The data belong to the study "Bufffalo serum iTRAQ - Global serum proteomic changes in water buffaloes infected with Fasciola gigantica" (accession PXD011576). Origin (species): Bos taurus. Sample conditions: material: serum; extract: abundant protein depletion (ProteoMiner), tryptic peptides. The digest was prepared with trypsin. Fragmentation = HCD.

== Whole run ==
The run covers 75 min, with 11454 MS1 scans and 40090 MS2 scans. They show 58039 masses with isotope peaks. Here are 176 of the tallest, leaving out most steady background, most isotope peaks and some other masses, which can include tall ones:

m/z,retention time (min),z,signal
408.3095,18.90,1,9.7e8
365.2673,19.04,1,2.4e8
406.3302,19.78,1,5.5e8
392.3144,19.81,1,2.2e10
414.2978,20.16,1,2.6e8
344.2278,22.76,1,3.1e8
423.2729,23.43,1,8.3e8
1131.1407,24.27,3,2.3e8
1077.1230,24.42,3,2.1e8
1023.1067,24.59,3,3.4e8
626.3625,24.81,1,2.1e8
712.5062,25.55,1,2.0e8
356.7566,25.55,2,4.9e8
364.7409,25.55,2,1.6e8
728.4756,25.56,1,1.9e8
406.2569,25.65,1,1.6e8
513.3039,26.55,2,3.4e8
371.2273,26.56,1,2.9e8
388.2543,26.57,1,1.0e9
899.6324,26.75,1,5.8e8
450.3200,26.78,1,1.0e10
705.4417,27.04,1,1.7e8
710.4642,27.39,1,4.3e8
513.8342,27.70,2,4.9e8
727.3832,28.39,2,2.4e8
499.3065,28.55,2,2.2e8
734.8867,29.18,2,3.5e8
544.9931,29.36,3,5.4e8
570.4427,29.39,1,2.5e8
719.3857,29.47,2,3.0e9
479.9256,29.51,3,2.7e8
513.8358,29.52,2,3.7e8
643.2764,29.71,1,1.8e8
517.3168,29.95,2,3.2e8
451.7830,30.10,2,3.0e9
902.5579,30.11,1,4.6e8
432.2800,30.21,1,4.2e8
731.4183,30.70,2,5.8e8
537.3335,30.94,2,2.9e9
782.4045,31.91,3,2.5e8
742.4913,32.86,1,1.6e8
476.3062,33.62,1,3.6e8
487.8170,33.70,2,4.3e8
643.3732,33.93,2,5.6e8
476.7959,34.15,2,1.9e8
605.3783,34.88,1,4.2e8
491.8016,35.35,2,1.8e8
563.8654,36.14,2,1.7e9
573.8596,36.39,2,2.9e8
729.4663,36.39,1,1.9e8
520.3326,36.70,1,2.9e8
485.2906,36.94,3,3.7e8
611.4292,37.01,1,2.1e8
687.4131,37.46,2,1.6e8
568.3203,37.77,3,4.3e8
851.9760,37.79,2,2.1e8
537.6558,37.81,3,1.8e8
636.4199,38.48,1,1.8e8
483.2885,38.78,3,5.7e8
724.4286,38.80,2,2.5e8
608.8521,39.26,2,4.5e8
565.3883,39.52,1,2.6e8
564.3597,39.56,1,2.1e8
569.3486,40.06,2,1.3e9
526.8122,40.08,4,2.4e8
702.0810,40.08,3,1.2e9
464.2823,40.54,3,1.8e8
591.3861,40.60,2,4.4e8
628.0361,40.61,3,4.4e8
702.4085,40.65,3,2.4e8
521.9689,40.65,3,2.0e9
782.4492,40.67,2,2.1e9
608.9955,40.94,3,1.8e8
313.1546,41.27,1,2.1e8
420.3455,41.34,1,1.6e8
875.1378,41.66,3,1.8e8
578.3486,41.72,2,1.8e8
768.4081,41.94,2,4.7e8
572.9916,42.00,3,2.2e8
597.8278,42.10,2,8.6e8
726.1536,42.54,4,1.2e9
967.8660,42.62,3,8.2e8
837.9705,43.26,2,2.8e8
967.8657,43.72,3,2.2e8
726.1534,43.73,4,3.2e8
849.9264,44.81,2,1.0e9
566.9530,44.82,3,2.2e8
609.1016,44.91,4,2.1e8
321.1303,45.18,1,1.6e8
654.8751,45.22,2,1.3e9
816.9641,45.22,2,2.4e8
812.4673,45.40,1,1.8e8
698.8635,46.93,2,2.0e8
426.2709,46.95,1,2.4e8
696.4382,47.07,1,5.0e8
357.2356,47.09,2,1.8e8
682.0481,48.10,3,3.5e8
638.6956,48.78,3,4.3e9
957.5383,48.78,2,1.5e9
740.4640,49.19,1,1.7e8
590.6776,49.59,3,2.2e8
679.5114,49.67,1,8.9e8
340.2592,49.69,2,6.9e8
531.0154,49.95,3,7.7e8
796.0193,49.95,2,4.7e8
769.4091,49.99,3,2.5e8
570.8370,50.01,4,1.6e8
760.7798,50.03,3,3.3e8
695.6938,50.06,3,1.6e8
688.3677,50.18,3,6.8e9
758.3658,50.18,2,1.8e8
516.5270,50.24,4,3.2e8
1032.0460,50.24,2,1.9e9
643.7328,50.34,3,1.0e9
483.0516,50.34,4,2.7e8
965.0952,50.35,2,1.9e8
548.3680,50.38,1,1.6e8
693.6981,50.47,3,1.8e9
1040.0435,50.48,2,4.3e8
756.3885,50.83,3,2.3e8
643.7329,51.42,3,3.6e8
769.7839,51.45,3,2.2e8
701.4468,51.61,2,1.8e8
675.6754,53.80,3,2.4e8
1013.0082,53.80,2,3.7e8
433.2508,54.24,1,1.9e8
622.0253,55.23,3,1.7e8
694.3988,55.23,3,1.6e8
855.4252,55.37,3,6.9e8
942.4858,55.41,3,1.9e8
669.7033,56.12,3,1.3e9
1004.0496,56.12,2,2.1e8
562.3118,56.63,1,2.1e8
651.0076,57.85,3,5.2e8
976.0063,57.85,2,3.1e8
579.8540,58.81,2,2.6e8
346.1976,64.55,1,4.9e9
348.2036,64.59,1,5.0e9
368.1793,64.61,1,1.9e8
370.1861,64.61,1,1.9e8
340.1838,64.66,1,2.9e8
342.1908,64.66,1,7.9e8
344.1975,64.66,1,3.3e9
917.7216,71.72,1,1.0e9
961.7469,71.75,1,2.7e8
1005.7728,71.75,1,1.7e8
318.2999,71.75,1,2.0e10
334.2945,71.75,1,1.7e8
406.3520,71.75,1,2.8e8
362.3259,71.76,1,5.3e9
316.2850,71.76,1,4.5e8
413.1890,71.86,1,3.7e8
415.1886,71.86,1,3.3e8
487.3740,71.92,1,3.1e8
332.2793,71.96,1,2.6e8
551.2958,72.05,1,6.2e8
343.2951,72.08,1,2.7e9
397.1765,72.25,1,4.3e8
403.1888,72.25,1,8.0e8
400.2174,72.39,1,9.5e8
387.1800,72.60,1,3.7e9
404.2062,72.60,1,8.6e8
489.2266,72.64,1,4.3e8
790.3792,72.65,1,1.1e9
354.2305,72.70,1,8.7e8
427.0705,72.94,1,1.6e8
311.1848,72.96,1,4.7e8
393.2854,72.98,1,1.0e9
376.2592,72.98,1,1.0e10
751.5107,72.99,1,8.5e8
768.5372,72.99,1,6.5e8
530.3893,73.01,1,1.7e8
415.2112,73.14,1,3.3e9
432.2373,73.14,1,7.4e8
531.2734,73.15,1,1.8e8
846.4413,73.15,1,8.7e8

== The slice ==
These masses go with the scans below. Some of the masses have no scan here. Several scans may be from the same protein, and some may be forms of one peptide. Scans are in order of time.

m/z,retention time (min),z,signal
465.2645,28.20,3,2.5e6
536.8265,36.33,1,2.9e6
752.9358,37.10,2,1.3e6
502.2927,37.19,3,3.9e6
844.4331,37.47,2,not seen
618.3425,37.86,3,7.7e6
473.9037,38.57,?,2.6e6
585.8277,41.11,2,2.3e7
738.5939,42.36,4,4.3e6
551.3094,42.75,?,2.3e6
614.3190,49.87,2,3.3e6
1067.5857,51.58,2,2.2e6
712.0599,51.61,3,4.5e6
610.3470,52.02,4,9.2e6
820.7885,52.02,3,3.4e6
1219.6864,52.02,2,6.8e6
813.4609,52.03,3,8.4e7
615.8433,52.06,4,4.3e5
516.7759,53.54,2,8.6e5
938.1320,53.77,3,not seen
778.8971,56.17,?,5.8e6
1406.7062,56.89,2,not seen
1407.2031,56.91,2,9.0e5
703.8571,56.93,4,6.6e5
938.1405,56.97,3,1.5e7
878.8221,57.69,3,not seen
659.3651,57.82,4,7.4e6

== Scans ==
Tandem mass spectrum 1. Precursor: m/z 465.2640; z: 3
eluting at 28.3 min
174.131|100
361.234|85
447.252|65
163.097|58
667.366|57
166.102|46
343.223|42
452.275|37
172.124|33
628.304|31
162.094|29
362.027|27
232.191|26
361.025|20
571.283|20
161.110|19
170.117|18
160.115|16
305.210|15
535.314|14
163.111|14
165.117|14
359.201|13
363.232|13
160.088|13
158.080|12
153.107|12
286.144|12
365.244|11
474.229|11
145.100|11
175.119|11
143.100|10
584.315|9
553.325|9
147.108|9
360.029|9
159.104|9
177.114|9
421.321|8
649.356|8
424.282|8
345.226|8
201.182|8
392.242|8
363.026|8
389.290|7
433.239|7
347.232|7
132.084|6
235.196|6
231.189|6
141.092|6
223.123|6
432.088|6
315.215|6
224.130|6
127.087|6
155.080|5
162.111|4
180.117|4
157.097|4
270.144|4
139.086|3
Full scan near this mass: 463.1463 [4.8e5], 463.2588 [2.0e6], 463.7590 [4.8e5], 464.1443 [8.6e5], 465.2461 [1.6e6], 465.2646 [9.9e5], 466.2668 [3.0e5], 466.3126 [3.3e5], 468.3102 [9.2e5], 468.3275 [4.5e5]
Matched peaks: nothing assigned
Ranking: not identified

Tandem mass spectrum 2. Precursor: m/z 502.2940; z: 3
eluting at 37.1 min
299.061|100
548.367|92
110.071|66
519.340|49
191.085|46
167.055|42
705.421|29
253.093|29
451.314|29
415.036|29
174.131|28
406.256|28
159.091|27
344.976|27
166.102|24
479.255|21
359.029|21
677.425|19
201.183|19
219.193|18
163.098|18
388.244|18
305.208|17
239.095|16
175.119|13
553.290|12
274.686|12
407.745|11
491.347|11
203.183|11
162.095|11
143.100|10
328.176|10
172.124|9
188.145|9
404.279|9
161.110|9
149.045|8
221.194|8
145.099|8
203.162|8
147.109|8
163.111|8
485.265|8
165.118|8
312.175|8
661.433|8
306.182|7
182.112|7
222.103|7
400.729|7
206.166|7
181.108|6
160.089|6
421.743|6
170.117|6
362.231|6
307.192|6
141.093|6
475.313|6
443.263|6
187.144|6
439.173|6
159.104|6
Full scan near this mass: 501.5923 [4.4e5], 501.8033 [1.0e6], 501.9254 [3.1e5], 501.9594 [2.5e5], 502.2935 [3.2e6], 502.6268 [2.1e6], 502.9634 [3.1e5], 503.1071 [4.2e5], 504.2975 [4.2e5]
Matched peaks:
y1+ 451.314
y2+ 548.367
y2++ 274.686
y4++ 400.729
b1+ 406.256
b2+ 519.340
b3+ 705.421
b4++ 421.743
b5++ 479.255
a2+ 491.347
a3+ 677.425
internal-WHD 439.173
imm H 110.071
imm W 159.091
cleaved tag 305.208
Ranking:
* (itraq8)-TLWHDPK(itraq8) (confidence 0.99)
From: Thrombospondin-2 (THBS2, Q95116, Bos taurus)

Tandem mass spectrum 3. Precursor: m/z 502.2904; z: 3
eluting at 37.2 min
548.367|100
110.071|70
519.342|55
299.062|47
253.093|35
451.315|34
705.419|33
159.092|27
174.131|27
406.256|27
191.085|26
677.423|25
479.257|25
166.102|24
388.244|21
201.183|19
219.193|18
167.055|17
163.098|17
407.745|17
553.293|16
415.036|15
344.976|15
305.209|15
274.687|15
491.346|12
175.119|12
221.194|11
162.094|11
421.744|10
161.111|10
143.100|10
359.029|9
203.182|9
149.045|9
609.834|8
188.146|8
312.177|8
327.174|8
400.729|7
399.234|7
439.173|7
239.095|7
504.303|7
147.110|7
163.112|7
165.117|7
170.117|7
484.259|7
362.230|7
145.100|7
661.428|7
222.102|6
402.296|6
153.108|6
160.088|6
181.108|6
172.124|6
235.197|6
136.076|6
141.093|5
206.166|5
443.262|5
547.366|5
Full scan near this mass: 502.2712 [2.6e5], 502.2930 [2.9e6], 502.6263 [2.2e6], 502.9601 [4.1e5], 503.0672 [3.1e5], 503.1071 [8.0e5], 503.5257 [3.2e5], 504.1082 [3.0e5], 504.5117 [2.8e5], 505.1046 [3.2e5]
Same precursor as scan 2 and at about the same time. Recurring here: that scan's b2+, b3+, b4++, b5++, y1+, y2+, y2++ and y4++.
Matched peaks:
y1+ 451.315
y2+ 548.367
y2++ 274.687
y4++ 400.729
b1+ 406.256
b2+ 519.342
b3+ 705.419
b4++ 421.744
b5++ 479.257
a2+ 491.346
a3+ 677.423
internal-HD 253.093
internal-WHD 439.173
imm H 110.071
imm W 159.092
cleaved tag 305.209
Ranking:
* (itraq8)-TLWHDPK(itraq8) (confidence 0.90)
From: Thrombospondin-2 (THBS2, Q95116, Bos taurus)

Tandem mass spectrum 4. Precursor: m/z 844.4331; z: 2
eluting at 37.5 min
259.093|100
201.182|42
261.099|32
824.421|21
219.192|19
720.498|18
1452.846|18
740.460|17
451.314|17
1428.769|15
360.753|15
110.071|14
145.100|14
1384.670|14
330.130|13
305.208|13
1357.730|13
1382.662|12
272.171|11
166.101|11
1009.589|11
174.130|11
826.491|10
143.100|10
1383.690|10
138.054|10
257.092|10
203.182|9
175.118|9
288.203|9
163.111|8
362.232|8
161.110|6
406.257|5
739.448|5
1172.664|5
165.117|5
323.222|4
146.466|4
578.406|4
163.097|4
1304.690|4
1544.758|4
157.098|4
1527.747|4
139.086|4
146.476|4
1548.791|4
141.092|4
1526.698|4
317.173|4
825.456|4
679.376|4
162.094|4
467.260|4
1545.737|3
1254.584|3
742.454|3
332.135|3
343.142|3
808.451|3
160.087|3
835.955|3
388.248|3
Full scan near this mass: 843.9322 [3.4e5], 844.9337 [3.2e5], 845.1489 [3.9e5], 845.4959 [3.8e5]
Matched peaks: nothing assigned
Ranking: unassigned

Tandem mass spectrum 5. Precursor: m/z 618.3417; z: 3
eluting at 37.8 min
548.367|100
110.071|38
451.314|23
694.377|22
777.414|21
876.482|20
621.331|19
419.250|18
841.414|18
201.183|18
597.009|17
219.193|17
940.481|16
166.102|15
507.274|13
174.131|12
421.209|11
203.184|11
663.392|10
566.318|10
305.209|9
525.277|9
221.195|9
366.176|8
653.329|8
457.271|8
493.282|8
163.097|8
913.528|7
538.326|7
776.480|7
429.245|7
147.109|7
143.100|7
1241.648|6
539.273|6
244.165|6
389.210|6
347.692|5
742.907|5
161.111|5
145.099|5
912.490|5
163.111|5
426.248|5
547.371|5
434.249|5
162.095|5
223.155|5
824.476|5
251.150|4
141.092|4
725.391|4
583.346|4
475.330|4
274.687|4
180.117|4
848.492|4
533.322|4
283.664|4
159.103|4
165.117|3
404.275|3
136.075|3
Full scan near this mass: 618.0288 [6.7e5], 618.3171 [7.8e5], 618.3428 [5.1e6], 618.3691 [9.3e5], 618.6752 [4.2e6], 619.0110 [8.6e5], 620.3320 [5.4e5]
Matched peaks:
y1+ 451.314
y2+ 548.367
y2++ 274.687
y3+ 663.392
y4+ 776.480
y5+ 913.528
y5++ 457.271
b1+ 419.250
b2+ 566.318
b3+ 694.377
b4+ 841.414
b5+ 940.481
b6++ 539.273
b8++ 653.329
b4-CH4SO+ 777.414
b5-CH4SO+ 876.482
b8-CH4SO+ 1241.648
a2+ 538.326
a5+ 912.490
prec-CH4SO+++ 597.009
internal-HL-CO 223.155
internal-HL 251.150
internal-HLD 366.176
imm H 110.071
cleaved tag 305.209
Ranking:
* (itraq8)-NFQM(ox)VHLDPK(itraq8) (confidence 0.99)
From: Thrombospondin-2 (THBS2, Q95116, Bos taurus)

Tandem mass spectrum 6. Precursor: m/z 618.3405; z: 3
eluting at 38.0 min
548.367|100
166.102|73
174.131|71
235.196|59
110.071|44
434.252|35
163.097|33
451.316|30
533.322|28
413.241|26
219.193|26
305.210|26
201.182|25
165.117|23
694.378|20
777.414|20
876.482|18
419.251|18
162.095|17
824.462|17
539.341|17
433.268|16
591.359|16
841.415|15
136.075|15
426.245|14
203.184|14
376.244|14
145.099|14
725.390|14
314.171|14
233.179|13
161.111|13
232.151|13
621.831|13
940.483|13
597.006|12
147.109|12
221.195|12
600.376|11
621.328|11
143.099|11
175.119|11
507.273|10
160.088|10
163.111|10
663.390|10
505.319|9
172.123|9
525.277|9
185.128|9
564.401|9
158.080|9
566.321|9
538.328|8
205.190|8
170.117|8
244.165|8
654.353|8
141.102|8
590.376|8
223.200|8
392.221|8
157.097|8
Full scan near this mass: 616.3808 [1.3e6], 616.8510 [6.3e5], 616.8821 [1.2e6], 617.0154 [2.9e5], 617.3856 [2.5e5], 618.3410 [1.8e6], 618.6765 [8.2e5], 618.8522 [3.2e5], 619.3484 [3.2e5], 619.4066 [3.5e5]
Same precursor as scan 5 and at about the same time. Recurring here: scan 5's b1+, b2+, b3+, b4+, b5+, y1+, y2+ and y3+.
Matched peaks:
y1+ 451.316
y2+ 548.367
y3+ 663.390
b1+ 419.251
b2+ 566.321
b3+ 694.378
b4+ 841.415
b5+ 940.483
b4-CH4SO+ 777.414
b5-CH4SO+ 876.482
a2+ 538.328
prec-CH4SO+++ 597.006
imm H 110.071
cleaved tag 305.210
Ranking:
* (itraq8)-NFQM(ox)VHLDPK(itraq8) (confidence 0.99)
From: Thrombospondin-2 (THBS2, Q95116, Bos taurus)

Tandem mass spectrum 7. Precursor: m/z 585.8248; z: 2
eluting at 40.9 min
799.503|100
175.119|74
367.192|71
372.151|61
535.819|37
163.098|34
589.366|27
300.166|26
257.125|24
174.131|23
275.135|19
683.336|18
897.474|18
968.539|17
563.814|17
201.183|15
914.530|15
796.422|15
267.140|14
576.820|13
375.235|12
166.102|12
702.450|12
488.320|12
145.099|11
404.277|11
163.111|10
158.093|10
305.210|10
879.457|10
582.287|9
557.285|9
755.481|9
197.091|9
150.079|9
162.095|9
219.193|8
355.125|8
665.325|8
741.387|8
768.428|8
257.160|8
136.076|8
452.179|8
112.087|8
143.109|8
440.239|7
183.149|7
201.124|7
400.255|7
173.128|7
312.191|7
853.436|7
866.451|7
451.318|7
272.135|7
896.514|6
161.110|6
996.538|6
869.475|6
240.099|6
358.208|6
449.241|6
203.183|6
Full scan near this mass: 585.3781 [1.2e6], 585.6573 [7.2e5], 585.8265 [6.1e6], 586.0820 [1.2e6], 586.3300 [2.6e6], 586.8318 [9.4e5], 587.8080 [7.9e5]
Matched peaks: nothing assigned
Ranking: unknown

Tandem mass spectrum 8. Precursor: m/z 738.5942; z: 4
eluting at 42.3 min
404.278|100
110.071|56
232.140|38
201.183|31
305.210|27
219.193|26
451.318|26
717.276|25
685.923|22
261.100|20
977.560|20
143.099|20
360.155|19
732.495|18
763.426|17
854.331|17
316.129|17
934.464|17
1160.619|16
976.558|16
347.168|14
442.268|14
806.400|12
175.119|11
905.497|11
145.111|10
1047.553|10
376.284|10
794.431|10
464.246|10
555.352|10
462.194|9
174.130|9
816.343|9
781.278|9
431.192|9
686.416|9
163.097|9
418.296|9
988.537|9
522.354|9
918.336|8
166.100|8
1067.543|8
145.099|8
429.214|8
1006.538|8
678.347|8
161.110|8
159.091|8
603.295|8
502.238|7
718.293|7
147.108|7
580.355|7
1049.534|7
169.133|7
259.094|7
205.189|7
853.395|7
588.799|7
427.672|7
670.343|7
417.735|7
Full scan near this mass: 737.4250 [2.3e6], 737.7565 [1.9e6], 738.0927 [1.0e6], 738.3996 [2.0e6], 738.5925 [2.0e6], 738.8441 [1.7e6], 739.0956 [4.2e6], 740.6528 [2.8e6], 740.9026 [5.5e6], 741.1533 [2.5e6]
Matched peaks:
y1+ 175.119
y2+ 232.140
y3+ 347.168
y4+ 462.194
y7+ 781.278
y8+ 918.336
b1+ 404.278
b4+ 763.426
b6+ 905.497
b7+ 1006.538
y7-CH4SO+ 717.276
b7-H2O+ 988.537
a1+ 376.284
internal-PFD 360.155
internal-PFDA 431.192
imm H 110.071
cleaved tag 305.210
Ranking:
* (itraq8)-VPFDAATLHTSTAM(ox)AAQHGM(ox)DDDGR (confidence 0.90)
From: Gelsolin (GSN, F1N1I6, Bos taurus)

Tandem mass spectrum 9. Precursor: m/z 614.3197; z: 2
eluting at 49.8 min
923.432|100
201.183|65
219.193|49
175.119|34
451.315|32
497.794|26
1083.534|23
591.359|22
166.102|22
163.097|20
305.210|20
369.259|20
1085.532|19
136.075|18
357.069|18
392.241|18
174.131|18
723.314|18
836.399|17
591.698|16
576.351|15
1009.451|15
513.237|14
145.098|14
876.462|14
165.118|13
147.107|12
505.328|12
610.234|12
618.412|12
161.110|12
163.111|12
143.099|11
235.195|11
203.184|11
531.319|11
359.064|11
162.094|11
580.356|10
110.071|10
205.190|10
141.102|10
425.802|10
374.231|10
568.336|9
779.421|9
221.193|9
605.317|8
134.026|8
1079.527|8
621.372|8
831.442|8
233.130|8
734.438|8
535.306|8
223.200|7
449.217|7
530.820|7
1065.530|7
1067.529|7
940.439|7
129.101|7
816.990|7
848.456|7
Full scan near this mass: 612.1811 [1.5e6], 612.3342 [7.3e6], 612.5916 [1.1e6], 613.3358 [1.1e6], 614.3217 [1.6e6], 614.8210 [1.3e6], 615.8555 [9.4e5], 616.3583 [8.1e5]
Matched peaks:
y1+ 175.119
y3+ 449.217
y4+ 610.234
y5+ 723.314
y6+ 836.399
b1+ 392.241
b2+ 505.328
b3+ 618.412
b4+ 779.421
b5+ 940.439
prec-H2O++ 605.317
cleaved tag 305.210
Ranking:
* [+304.2054]-SILC[+58.0055]C[+58.0055]LR (confidence 0.90)
From: Prostaglandin E synthase 3 (PTGES3, Q3ZBF7, Bos taurus)

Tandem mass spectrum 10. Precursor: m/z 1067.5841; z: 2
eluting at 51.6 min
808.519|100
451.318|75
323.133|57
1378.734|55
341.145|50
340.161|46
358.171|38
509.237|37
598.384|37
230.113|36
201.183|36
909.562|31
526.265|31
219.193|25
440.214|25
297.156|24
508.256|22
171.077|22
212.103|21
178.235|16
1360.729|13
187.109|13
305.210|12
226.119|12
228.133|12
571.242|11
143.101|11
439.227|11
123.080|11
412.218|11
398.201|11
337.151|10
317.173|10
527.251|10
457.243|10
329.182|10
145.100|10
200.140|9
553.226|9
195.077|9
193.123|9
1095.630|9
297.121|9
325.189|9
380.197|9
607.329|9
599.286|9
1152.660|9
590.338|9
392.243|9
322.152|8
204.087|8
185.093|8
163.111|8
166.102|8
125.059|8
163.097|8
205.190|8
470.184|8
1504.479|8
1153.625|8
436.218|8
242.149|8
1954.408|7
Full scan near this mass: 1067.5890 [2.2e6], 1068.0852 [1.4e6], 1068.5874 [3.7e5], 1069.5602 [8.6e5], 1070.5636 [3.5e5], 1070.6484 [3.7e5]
Matched peaks:
y1+ 451.318
y2+ 598.384
y4+ 808.519
y5+ 909.562
y7+ 1095.630
y8+ 1152.660
y10+ 1378.734
b2+ 230.113
b3+ 358.171
b4+ 457.243
y10-H2O+ 1360.729
b2-H2O+ 212.103
b3-H2O+ 340.161
b3-NH3+ 341.145
b4-H2O+ 439.227
b4-NH3+ 440.214
b5-H2O+ 526.265
b5-NH3+ 527.251
internal-QV-CO 200.140
internal-QV 228.133
internal-TQV 329.182
internal-PEGGE 470.184
cleaved tag 305.210
Ranking:
* QTQVSVLPEGGETPLFK(itraq8) (confidence 0.99)
From: Gelsolin (GSN, F1N1I6, Bos taurus)

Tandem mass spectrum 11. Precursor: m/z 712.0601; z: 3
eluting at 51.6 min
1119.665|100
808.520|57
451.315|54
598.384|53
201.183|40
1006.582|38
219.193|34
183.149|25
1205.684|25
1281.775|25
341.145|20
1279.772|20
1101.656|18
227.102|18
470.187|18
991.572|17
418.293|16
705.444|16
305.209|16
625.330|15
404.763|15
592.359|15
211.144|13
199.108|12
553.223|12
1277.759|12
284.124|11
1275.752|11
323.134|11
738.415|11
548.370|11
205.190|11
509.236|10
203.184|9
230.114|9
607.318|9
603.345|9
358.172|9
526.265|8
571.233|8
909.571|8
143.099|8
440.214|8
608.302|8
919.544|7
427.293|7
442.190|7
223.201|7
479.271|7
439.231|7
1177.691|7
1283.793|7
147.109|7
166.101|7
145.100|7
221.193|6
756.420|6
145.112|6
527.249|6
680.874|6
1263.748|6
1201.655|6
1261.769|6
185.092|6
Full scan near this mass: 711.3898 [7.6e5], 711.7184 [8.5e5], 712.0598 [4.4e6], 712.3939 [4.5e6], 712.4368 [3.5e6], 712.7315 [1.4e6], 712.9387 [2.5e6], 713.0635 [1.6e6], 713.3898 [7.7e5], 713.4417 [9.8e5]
The same neutral mass as scan 10, in a different charge state and at about the same time. Shared peaks include that scan's b2+, b3+, y1+, y2+, y4+ and y5+.
Matched peaks:
y1+ 451.315
y2+ 598.384
y4+ 808.520
y4++ 404.763
y5+ 909.571
b2+ 230.114
b3+ 358.172
b7+ 756.420
y10-H2O++ 680.874
b3-NH3+ 341.145
b4-H2O+ 439.231
b4-NH3+ 440.214
b5-H2O+ 526.265
b5-NH3+ 527.249
b6-H2O+ 625.330
b7-H2O+ 738.415
internal-PEG 284.124
internal-PEGGE 470.187
internal-PEGGET 571.233
cleaved tag 305.209
Ranking:
* QTQVSVLPEGGETPLFK(itraq8) (confidence 0.90)
From: Gelsolin (GSN, F1N1I6, Bos taurus)

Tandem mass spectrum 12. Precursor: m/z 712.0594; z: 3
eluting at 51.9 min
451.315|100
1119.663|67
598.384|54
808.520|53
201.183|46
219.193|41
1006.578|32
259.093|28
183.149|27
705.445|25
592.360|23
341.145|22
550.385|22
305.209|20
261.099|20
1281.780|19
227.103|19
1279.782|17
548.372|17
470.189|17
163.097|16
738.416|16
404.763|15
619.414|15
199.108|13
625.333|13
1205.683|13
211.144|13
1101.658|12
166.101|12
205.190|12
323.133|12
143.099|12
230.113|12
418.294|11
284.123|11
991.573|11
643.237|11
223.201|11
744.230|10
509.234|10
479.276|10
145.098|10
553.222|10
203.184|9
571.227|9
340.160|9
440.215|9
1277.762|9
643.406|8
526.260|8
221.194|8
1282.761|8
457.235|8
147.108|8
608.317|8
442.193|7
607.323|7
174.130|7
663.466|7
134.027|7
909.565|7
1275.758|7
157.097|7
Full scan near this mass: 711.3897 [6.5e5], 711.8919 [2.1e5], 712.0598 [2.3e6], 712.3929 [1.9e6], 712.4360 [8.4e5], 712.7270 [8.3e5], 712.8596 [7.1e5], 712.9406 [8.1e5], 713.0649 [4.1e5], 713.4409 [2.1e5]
Same precursor as scan 11 and at about the same time. Recurring here: that scan's b2+, y1+, y2+, y4+, y4++ and y5+.
Matched peaks:
y1+ 451.315
y2+ 598.384
y4+ 808.520
y4++ 404.763
y5+ 909.565
b2+ 230.113
b4+ 457.235
b3-H2O+ 340.160
b3-NH3+ 341.145
b4-NH3+ 440.215
b5-H2O+ 526.260
b6-H2O+ 625.333
b7-H2O+ 738.416
internal-PEG 284.123
internal-PEGGE 470.189
cleaved tag 305.209
Ranking:
* QTQVSVLPEGGETPLFK(itraq8) (confidence 0.90)
From: Gelsolin (GSN, F1N1I6, Bos taurus)

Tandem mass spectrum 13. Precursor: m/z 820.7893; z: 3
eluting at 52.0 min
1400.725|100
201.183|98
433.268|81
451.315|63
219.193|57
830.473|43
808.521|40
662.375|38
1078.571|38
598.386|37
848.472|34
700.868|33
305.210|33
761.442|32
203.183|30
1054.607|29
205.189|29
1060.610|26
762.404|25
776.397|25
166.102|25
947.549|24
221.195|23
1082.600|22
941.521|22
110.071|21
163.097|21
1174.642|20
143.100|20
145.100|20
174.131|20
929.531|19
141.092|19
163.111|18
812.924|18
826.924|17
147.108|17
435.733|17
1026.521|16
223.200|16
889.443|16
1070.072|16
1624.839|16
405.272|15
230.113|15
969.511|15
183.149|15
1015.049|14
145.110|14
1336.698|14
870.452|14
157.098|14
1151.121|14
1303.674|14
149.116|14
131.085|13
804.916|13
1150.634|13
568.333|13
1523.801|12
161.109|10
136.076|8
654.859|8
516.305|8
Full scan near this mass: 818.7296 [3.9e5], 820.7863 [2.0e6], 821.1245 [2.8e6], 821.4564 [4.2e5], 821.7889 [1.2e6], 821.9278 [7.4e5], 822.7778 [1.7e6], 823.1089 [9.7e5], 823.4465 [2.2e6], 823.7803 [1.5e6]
Compared with scan 11, the neutral mass is about 326.19 Da heavier. Recurring here: scan 11's y1+, y2+ and y4+.
Matched peaks:
y1+ 451.315
y2+ 598.386
y4+ 808.521
y8+ 1174.642
y9+ 1303.674
y10+ 1400.725
y10++ 700.868
b1+ 433.268
b3+ 662.375
b4+ 761.442
b5+ 848.472
b6+ 947.549
b7+ 1060.610
b2-H2O+ 516.305
b5-H2O+ 830.473
b6-H2O+ 929.531
a1+ 405.272
cleaved tag 305.210
Ranking:
* (itraq8)-QTQVSVLPEGGETPLFK(itraq8) + a sodium ion in place of a proton (+21.982 Da) (site open) (confidence 0.90)
From: Gelsolin (GSN, F1N1I6, Bos taurus)

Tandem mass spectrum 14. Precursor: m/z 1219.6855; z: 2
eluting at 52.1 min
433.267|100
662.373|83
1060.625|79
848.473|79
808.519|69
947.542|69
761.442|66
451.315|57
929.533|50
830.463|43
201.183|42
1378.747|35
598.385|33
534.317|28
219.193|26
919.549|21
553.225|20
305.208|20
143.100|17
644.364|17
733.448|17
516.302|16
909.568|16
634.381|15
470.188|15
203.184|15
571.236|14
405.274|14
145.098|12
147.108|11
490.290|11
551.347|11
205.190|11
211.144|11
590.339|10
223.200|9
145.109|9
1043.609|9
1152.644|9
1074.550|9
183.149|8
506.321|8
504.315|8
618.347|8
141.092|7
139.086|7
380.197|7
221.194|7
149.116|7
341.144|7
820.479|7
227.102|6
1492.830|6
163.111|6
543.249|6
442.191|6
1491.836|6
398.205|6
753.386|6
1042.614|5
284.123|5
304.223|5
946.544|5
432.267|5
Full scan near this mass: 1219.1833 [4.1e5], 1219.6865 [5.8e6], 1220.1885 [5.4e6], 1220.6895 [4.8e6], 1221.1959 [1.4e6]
Against scan 11, the neutral mass is about 304.20 Da heavier. Recurring here: scan 11's y1+, y2+, y4+ and y5+. Moved by the same mass: that scan's b2+ to 534.317, b3+ to 662.373, b7+ to 1060.625.
Matched peaks:
y1+ 451.315
y2+ 598.385
y4+ 808.519
y5+ 909.568
y8+ 1152.644
y10+ 1378.747
y11+ 1491.836
b1+ 433.267
b2+ 534.317
b3+ 662.373
b4+ 761.442
b5+ 848.473
b6+ 947.542
b7+ 1060.625
b2-H2O+ 516.302
b3-H2O+ 644.364
b5-H2O+ 830.463
b6-H2O+ 929.533
b7-H2O+ 1042.614
a1+ 405.274
a2+ 506.321
a3+ 634.381
a4+ 733.448
a5+ 820.479
a6+ 919.549
internal-LP-CO 183.149
internal-LP 211.144
internal-PE 227.102
internal-PEG 284.123
internal-PEGG 341.144
internal-PEGGE 470.188
internal-PEGGET 571.236
cleaved tag 305.208
y11+ isotope 1492.830
Ranking:
* (itraq8)-QTQVSVLPEGGETPLFK(itraq8) (confidence 0.99)
From: Gelsolin (GSN, F1N1I6, Bos taurus)

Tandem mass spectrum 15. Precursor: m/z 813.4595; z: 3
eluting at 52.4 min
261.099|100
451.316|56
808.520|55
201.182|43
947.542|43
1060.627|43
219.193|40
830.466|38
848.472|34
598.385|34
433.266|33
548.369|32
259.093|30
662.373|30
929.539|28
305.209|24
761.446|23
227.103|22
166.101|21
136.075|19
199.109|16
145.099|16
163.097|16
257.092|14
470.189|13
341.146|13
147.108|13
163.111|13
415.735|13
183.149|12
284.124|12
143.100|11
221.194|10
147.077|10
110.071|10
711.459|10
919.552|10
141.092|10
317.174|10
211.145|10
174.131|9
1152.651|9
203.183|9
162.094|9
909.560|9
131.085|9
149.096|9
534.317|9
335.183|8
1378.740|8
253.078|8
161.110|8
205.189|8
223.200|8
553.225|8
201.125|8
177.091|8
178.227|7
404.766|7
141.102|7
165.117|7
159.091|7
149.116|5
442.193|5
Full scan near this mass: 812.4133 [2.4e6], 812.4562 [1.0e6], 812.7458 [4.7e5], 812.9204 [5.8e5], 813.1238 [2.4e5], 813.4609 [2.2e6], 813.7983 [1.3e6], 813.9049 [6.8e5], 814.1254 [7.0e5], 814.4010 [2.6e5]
Same neutral mass as scan 14, in a different charge state and at about the same time. Shared peaks include scan 14's b6+, b7+, y1+, y2+, y4+, y5+, y8+ and y10+.
Matched peaks:
y1+ 451.316
y2+ 598.385
y3+ 711.459
y4+ 808.520
y4++ 404.766
y5+ 909.560
y8+ 1152.651
y10+ 1378.740
b1+ 433.266
b2+ 534.317
b3+ 662.373
b4+ 761.446
b5+ 848.472
b6+ 947.542
b7+ 1060.627
b5-H2O+ 830.466
b6-H2O+ 929.539
a6+ 919.552
internal-PEG 284.124
internal-PEGG 341.146
internal-PEGGE 470.189
cleaved tag 305.209
Ranking:
* (itraq8)-QTQVSVLPEGGETPLFK(itraq8) (confidence 0.99)
From: Gelsolin (GSN, F1N1I6, Bos taurus)

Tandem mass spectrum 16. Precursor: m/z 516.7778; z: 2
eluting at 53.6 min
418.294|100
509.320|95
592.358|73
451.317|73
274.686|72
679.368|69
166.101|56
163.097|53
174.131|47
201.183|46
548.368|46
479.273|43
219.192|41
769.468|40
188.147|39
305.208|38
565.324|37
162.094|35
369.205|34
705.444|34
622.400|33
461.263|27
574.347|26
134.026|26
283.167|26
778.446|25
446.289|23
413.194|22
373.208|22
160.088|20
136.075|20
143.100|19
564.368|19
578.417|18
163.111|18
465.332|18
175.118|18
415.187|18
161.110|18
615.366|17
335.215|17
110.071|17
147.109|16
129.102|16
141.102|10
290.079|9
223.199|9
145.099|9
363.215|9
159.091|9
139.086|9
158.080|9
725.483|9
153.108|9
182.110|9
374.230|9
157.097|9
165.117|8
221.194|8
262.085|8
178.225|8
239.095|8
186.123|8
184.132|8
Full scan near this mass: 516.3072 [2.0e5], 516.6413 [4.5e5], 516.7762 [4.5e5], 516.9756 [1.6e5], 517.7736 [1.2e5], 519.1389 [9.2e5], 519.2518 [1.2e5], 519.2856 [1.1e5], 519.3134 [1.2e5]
Matched peaks: nothing assigned
Ranking: no reliable match

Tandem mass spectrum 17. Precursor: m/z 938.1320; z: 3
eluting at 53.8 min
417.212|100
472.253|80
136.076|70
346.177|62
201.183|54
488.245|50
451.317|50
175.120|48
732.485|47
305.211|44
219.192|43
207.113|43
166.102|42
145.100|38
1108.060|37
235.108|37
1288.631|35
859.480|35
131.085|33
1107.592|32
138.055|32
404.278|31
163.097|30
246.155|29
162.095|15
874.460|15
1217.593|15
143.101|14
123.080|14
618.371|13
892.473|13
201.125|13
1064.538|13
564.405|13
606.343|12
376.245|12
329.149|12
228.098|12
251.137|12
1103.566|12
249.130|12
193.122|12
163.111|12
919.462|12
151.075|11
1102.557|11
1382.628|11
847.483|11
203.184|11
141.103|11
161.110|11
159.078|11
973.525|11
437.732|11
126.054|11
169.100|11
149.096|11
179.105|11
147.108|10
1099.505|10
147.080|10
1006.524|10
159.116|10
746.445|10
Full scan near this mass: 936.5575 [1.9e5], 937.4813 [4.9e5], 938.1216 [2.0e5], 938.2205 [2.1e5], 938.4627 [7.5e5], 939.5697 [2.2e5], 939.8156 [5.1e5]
Matched peaks:
y1+ 175.120
y8+ 859.480
y9+ 973.525
y10+ 1102.557
y11+ 1217.593
y12+ 1288.631
b1+ 404.278
b3+ 606.343
b7+ 892.473
b7-H2O+ 874.460
cleaved tag 305.211
y10+ isotope 1103.566
Ranking:
* (itraq8)-VSN(deam)GAGTM(ox)SVSLVADENPFAQGALR (confidence 0.90)
From: Gelsolin (GSN, F1N1I6, Bos taurus)

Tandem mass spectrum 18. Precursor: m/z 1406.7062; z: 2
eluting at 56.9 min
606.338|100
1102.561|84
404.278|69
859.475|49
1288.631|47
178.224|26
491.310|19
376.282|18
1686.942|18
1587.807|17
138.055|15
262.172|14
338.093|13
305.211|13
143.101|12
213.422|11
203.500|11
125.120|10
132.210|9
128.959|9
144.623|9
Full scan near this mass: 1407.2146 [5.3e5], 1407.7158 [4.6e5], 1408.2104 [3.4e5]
The same neutral mass as scan 17, in a different charge state, but 3 min later. Shared peaks include scan 17's b1+, b3+, y8+, y10+ and y12+.
Matched peaks:
y8+ 859.475
y10+ 1102.561
y12+ 1288.631
y15+ 1587.807
b1+ 404.278
b2+ 491.310
b3+ 606.338
a1+ 376.282
cleaved tag 305.211
Ranking:
* (itraq8)-VSN(deam)GAGTM(ox)SVSLVADENPFAQGALR (confidence 0.90)
From: Gelsolin (GSN, F1N1I6, Bos taurus)

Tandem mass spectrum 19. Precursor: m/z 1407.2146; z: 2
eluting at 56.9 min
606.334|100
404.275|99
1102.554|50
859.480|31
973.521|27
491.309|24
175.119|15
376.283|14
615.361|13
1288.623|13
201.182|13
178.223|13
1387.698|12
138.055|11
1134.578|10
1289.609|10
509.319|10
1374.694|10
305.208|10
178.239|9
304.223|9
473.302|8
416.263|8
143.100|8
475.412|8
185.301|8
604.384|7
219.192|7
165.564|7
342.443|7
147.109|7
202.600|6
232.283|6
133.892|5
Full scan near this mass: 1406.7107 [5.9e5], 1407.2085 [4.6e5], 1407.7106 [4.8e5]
Matched peaks:
y1+ 175.119
y4+ 416.263
y6+ 615.361
y8+ 859.480
y9+ 973.521
y10+ 1102.554
y12+ 1288.623
y13+ 1387.698
b1+ 404.275
b2+ 491.309
b3+ 606.334
b2-H2O+ 473.302
a1+ 376.283
Ranking:
* (itraq8)-VSN(deam)GAGTM(ox)SVSLVADENPFAQGALR with an M+1 precursor (confidence 0.50)
* (itraq8)-VSNGAGTM(ox)SVSLVADENPFAQGALR with an M+2 precursor (confidence 0.40)
The 1 Da shift has two readings: isotope or deamidation.
From: Gelsolin (GSN, F1N1I6, Bos taurus)

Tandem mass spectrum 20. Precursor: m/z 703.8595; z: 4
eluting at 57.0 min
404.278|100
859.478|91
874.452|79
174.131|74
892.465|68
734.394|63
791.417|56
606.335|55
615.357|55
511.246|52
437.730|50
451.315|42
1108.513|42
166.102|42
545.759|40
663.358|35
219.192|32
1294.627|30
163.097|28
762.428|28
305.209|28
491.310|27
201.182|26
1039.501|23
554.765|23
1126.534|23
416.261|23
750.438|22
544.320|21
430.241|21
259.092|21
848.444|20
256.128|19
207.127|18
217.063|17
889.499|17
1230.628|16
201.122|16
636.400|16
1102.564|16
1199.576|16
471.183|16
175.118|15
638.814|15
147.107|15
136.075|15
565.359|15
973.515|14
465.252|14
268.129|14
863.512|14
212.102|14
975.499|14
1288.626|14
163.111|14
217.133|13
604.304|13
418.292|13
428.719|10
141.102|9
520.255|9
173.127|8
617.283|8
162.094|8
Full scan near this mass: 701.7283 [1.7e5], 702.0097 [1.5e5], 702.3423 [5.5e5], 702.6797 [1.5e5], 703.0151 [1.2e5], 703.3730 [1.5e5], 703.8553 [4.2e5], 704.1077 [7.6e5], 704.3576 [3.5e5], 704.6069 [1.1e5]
The same neutral mass as scan 18, in a different charge state and at about the same time. Shared peaks include scan 18's b1+, b2+, b3+, y8+, y10+ and y12+.
Matched peaks:
y1+ 175.118
y4+ 416.261
y5+ 544.320
y6+ 615.357
y7+ 762.428
y8+ 859.478
y8++ 430.241
y9+ 973.515
y10+ 1102.564
y12+ 1288.626
b1+ 404.278
b2+ 491.310
b3+ 606.335
b4+ 663.358
b5+ 734.394
b6+ 791.417
b7+ 892.465
b8+ 1039.501
b9+ 1126.534
y11-H2O+ 1199.576
b7-H2O+ 874.452
b8-CH4SO+ 975.499
b9-H2O+ 1108.513
b11-H2O+ 1294.627
internal-SL-CO 173.127
internal-SL 201.122
internal-NP 212.102
Ranking:
* (itraq8)-VSN(deam)GAGTM(ox)SVSLVADENPFAQGALR (confidence 0.98)
From: Gelsolin (GSN, F1N1I6, Bos taurus)

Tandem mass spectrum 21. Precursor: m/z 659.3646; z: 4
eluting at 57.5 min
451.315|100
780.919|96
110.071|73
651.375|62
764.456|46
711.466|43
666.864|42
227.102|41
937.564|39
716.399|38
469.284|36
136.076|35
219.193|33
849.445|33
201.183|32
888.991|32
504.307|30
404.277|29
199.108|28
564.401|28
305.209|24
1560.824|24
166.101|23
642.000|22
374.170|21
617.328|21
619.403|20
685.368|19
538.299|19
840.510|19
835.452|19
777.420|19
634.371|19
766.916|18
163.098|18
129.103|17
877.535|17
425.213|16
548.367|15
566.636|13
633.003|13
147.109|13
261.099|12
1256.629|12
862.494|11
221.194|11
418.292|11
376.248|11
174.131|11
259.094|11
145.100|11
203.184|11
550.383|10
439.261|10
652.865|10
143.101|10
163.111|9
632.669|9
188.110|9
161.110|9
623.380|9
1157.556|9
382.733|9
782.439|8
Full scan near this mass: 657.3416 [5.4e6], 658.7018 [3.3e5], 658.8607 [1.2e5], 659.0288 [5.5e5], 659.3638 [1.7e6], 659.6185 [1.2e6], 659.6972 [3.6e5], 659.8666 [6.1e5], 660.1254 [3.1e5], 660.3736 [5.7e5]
Matched peaks:
y1+ 451.315
y2+ 564.401
y3+ 711.466
y4+ 840.510
y5+ 937.564
y5++ 469.284
y10++ 766.916
b1+ 404.277
b3+ 634.371
b9++ 617.328
b10++ 666.864
b11++ 716.399
b12+ 1560.824
b12++ 780.919
b13++ 849.445
b13+++ 566.636
b15+++ 642.000
internal-PE-CO 199.108
internal-PE 227.102
internal-PEF 374.170
imm H 110.071
cleaved tag 305.209
Ranking:
* (itraq8)-VTEARPGSMVVEHPEFLK(itraq8) (confidence 0.99)
From: Gelsolin (GSN, F1N1I6, Bos taurus)

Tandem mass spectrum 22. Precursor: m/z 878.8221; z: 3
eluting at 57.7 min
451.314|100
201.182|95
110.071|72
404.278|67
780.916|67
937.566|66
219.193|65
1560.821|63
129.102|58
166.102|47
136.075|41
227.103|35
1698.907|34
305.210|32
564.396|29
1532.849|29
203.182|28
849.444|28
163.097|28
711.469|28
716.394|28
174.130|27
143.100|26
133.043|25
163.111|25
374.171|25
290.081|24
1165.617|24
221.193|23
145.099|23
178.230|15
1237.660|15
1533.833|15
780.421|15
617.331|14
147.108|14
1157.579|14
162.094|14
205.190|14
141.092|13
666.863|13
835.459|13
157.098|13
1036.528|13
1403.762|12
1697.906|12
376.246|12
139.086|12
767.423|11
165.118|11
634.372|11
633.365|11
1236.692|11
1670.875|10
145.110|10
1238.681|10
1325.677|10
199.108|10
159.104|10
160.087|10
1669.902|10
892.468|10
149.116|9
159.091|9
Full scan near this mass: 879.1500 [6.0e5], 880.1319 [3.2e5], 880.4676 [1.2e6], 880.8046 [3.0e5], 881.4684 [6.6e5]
Same neutral mass as scan 21, in a different charge state and at about the same time. The peaks in common include that scan's b11++, b12+, b12++, b13++, y1+, y2+, y3+ and y5+.
Matched peaks:
y1+ 451.314
y2+ 564.396
y3+ 711.469
y5+ 937.566
y10+ 1532.849
b1+ 404.278
b3+ 634.372
b9++ 617.331
b10++ 666.863
b11++ 716.394
b12+ 1560.821
b12++ 780.916
b13+ 1697.906
b13++ 849.444
internal-PEF 374.171
imm H 110.071
cleaved tag 305.210
Ranking:
* (itraq8)-VTEARPGSMVVEHPEFLK(itraq8) (confidence 0.99)
From: Gelsolin (GSN, F1N1I6, Bos taurus)

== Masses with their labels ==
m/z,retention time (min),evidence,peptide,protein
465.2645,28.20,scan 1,not assigned,-
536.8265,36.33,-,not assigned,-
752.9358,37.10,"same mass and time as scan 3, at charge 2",(itraq8)-TLWHDPK(itraq8),THBS2
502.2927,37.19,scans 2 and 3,(itraq8)-TLWHDPK(itraq8),THBS2
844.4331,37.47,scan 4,not assigned,-
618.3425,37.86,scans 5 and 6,(itraq8)-NFQM(ox)VHLDPK(itraq8),THBS2
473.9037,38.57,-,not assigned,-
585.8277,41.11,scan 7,not assigned,-
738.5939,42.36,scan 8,(itraq8)-VPFDAATLHTSTAM(ox)AAQHGM(ox)DDDGR,GSN
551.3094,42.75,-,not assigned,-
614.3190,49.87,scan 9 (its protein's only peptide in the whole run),[+304.2054]-SILC[+58.0055]C[+58.0055]LR,PTGES3 (rests on one peptide)
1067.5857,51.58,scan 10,QTQVSVLPEGGETPLFK(itraq8),GSN
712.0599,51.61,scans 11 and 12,QTQVSVLPEGGETPLFK(itraq8),GSN
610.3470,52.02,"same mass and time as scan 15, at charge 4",(itraq8)-QTQVSVLPEGGETPLFK(itraq8),GSN
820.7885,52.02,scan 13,"(itraq8)-QTQVSVLPEGGETPLFK(itraq8) plus a sodium ion in place of a proton (+21.982 Da), site not determined",GSN
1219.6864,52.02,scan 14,(itraq8)-QTQVSVLPEGGETPLFK(itraq8),GSN
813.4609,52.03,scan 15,(itraq8)-QTQVSVLPEGGETPLFK(itraq8),GSN
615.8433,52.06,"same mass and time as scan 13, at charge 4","(itraq8)-QTQVSVLPEGGETPLFK(itraq8) and a sodium ion in place of a proton (+21.982 Da), position not fixed by the fragments",GSN
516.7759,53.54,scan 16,not assigned,-
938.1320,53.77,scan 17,(itraq8)-VSN(deam)GAGTM(ox)SVSLVADENPFAQGALR,GSN
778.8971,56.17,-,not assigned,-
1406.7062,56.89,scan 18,(itraq8)-VSN(deam)GAGTM(ox)SVSLVADENPFAQGALR,GSN
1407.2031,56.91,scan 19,(itraq8)-VSN(deam)GAGTM(ox)SVSLVADENPFAQGALR with an M+1 precursor (uncertain),GSN
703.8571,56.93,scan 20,(itraq8)-VSN(deam)GAGTM(ox)SVSLVADENPFAQGALR,GSN
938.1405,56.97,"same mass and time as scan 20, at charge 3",(itraq8)-VSN(deam)GAGTM(ox)SVSLVADENPFAQGALR,GSN
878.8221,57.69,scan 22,(itraq8)-VTEARPGSMVVEHPEFLK(itraq8),GSN
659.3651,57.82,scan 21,(itraq8)-VTEARPGSMVVEHPEFLK(itraq8),GSN

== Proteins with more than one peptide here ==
- Scans 2, 3, 5 and 6: 2 peptides of Thrombospondin-2 (THBS2, Q95116, Bos taurus). These scans cover residues 959-968 and 1092-1098 of its 1170 residues.
- Scans 8, 10, 11, 12, 13, 14, 15, 17, 18, 19, 20, 21 and 22: 4 peptides of Gelsolin (GSN, F1N1I6, Bos taurus). These scans cover residues 108-125, 367-391, 438-454 and 484-508 of its 846 residues.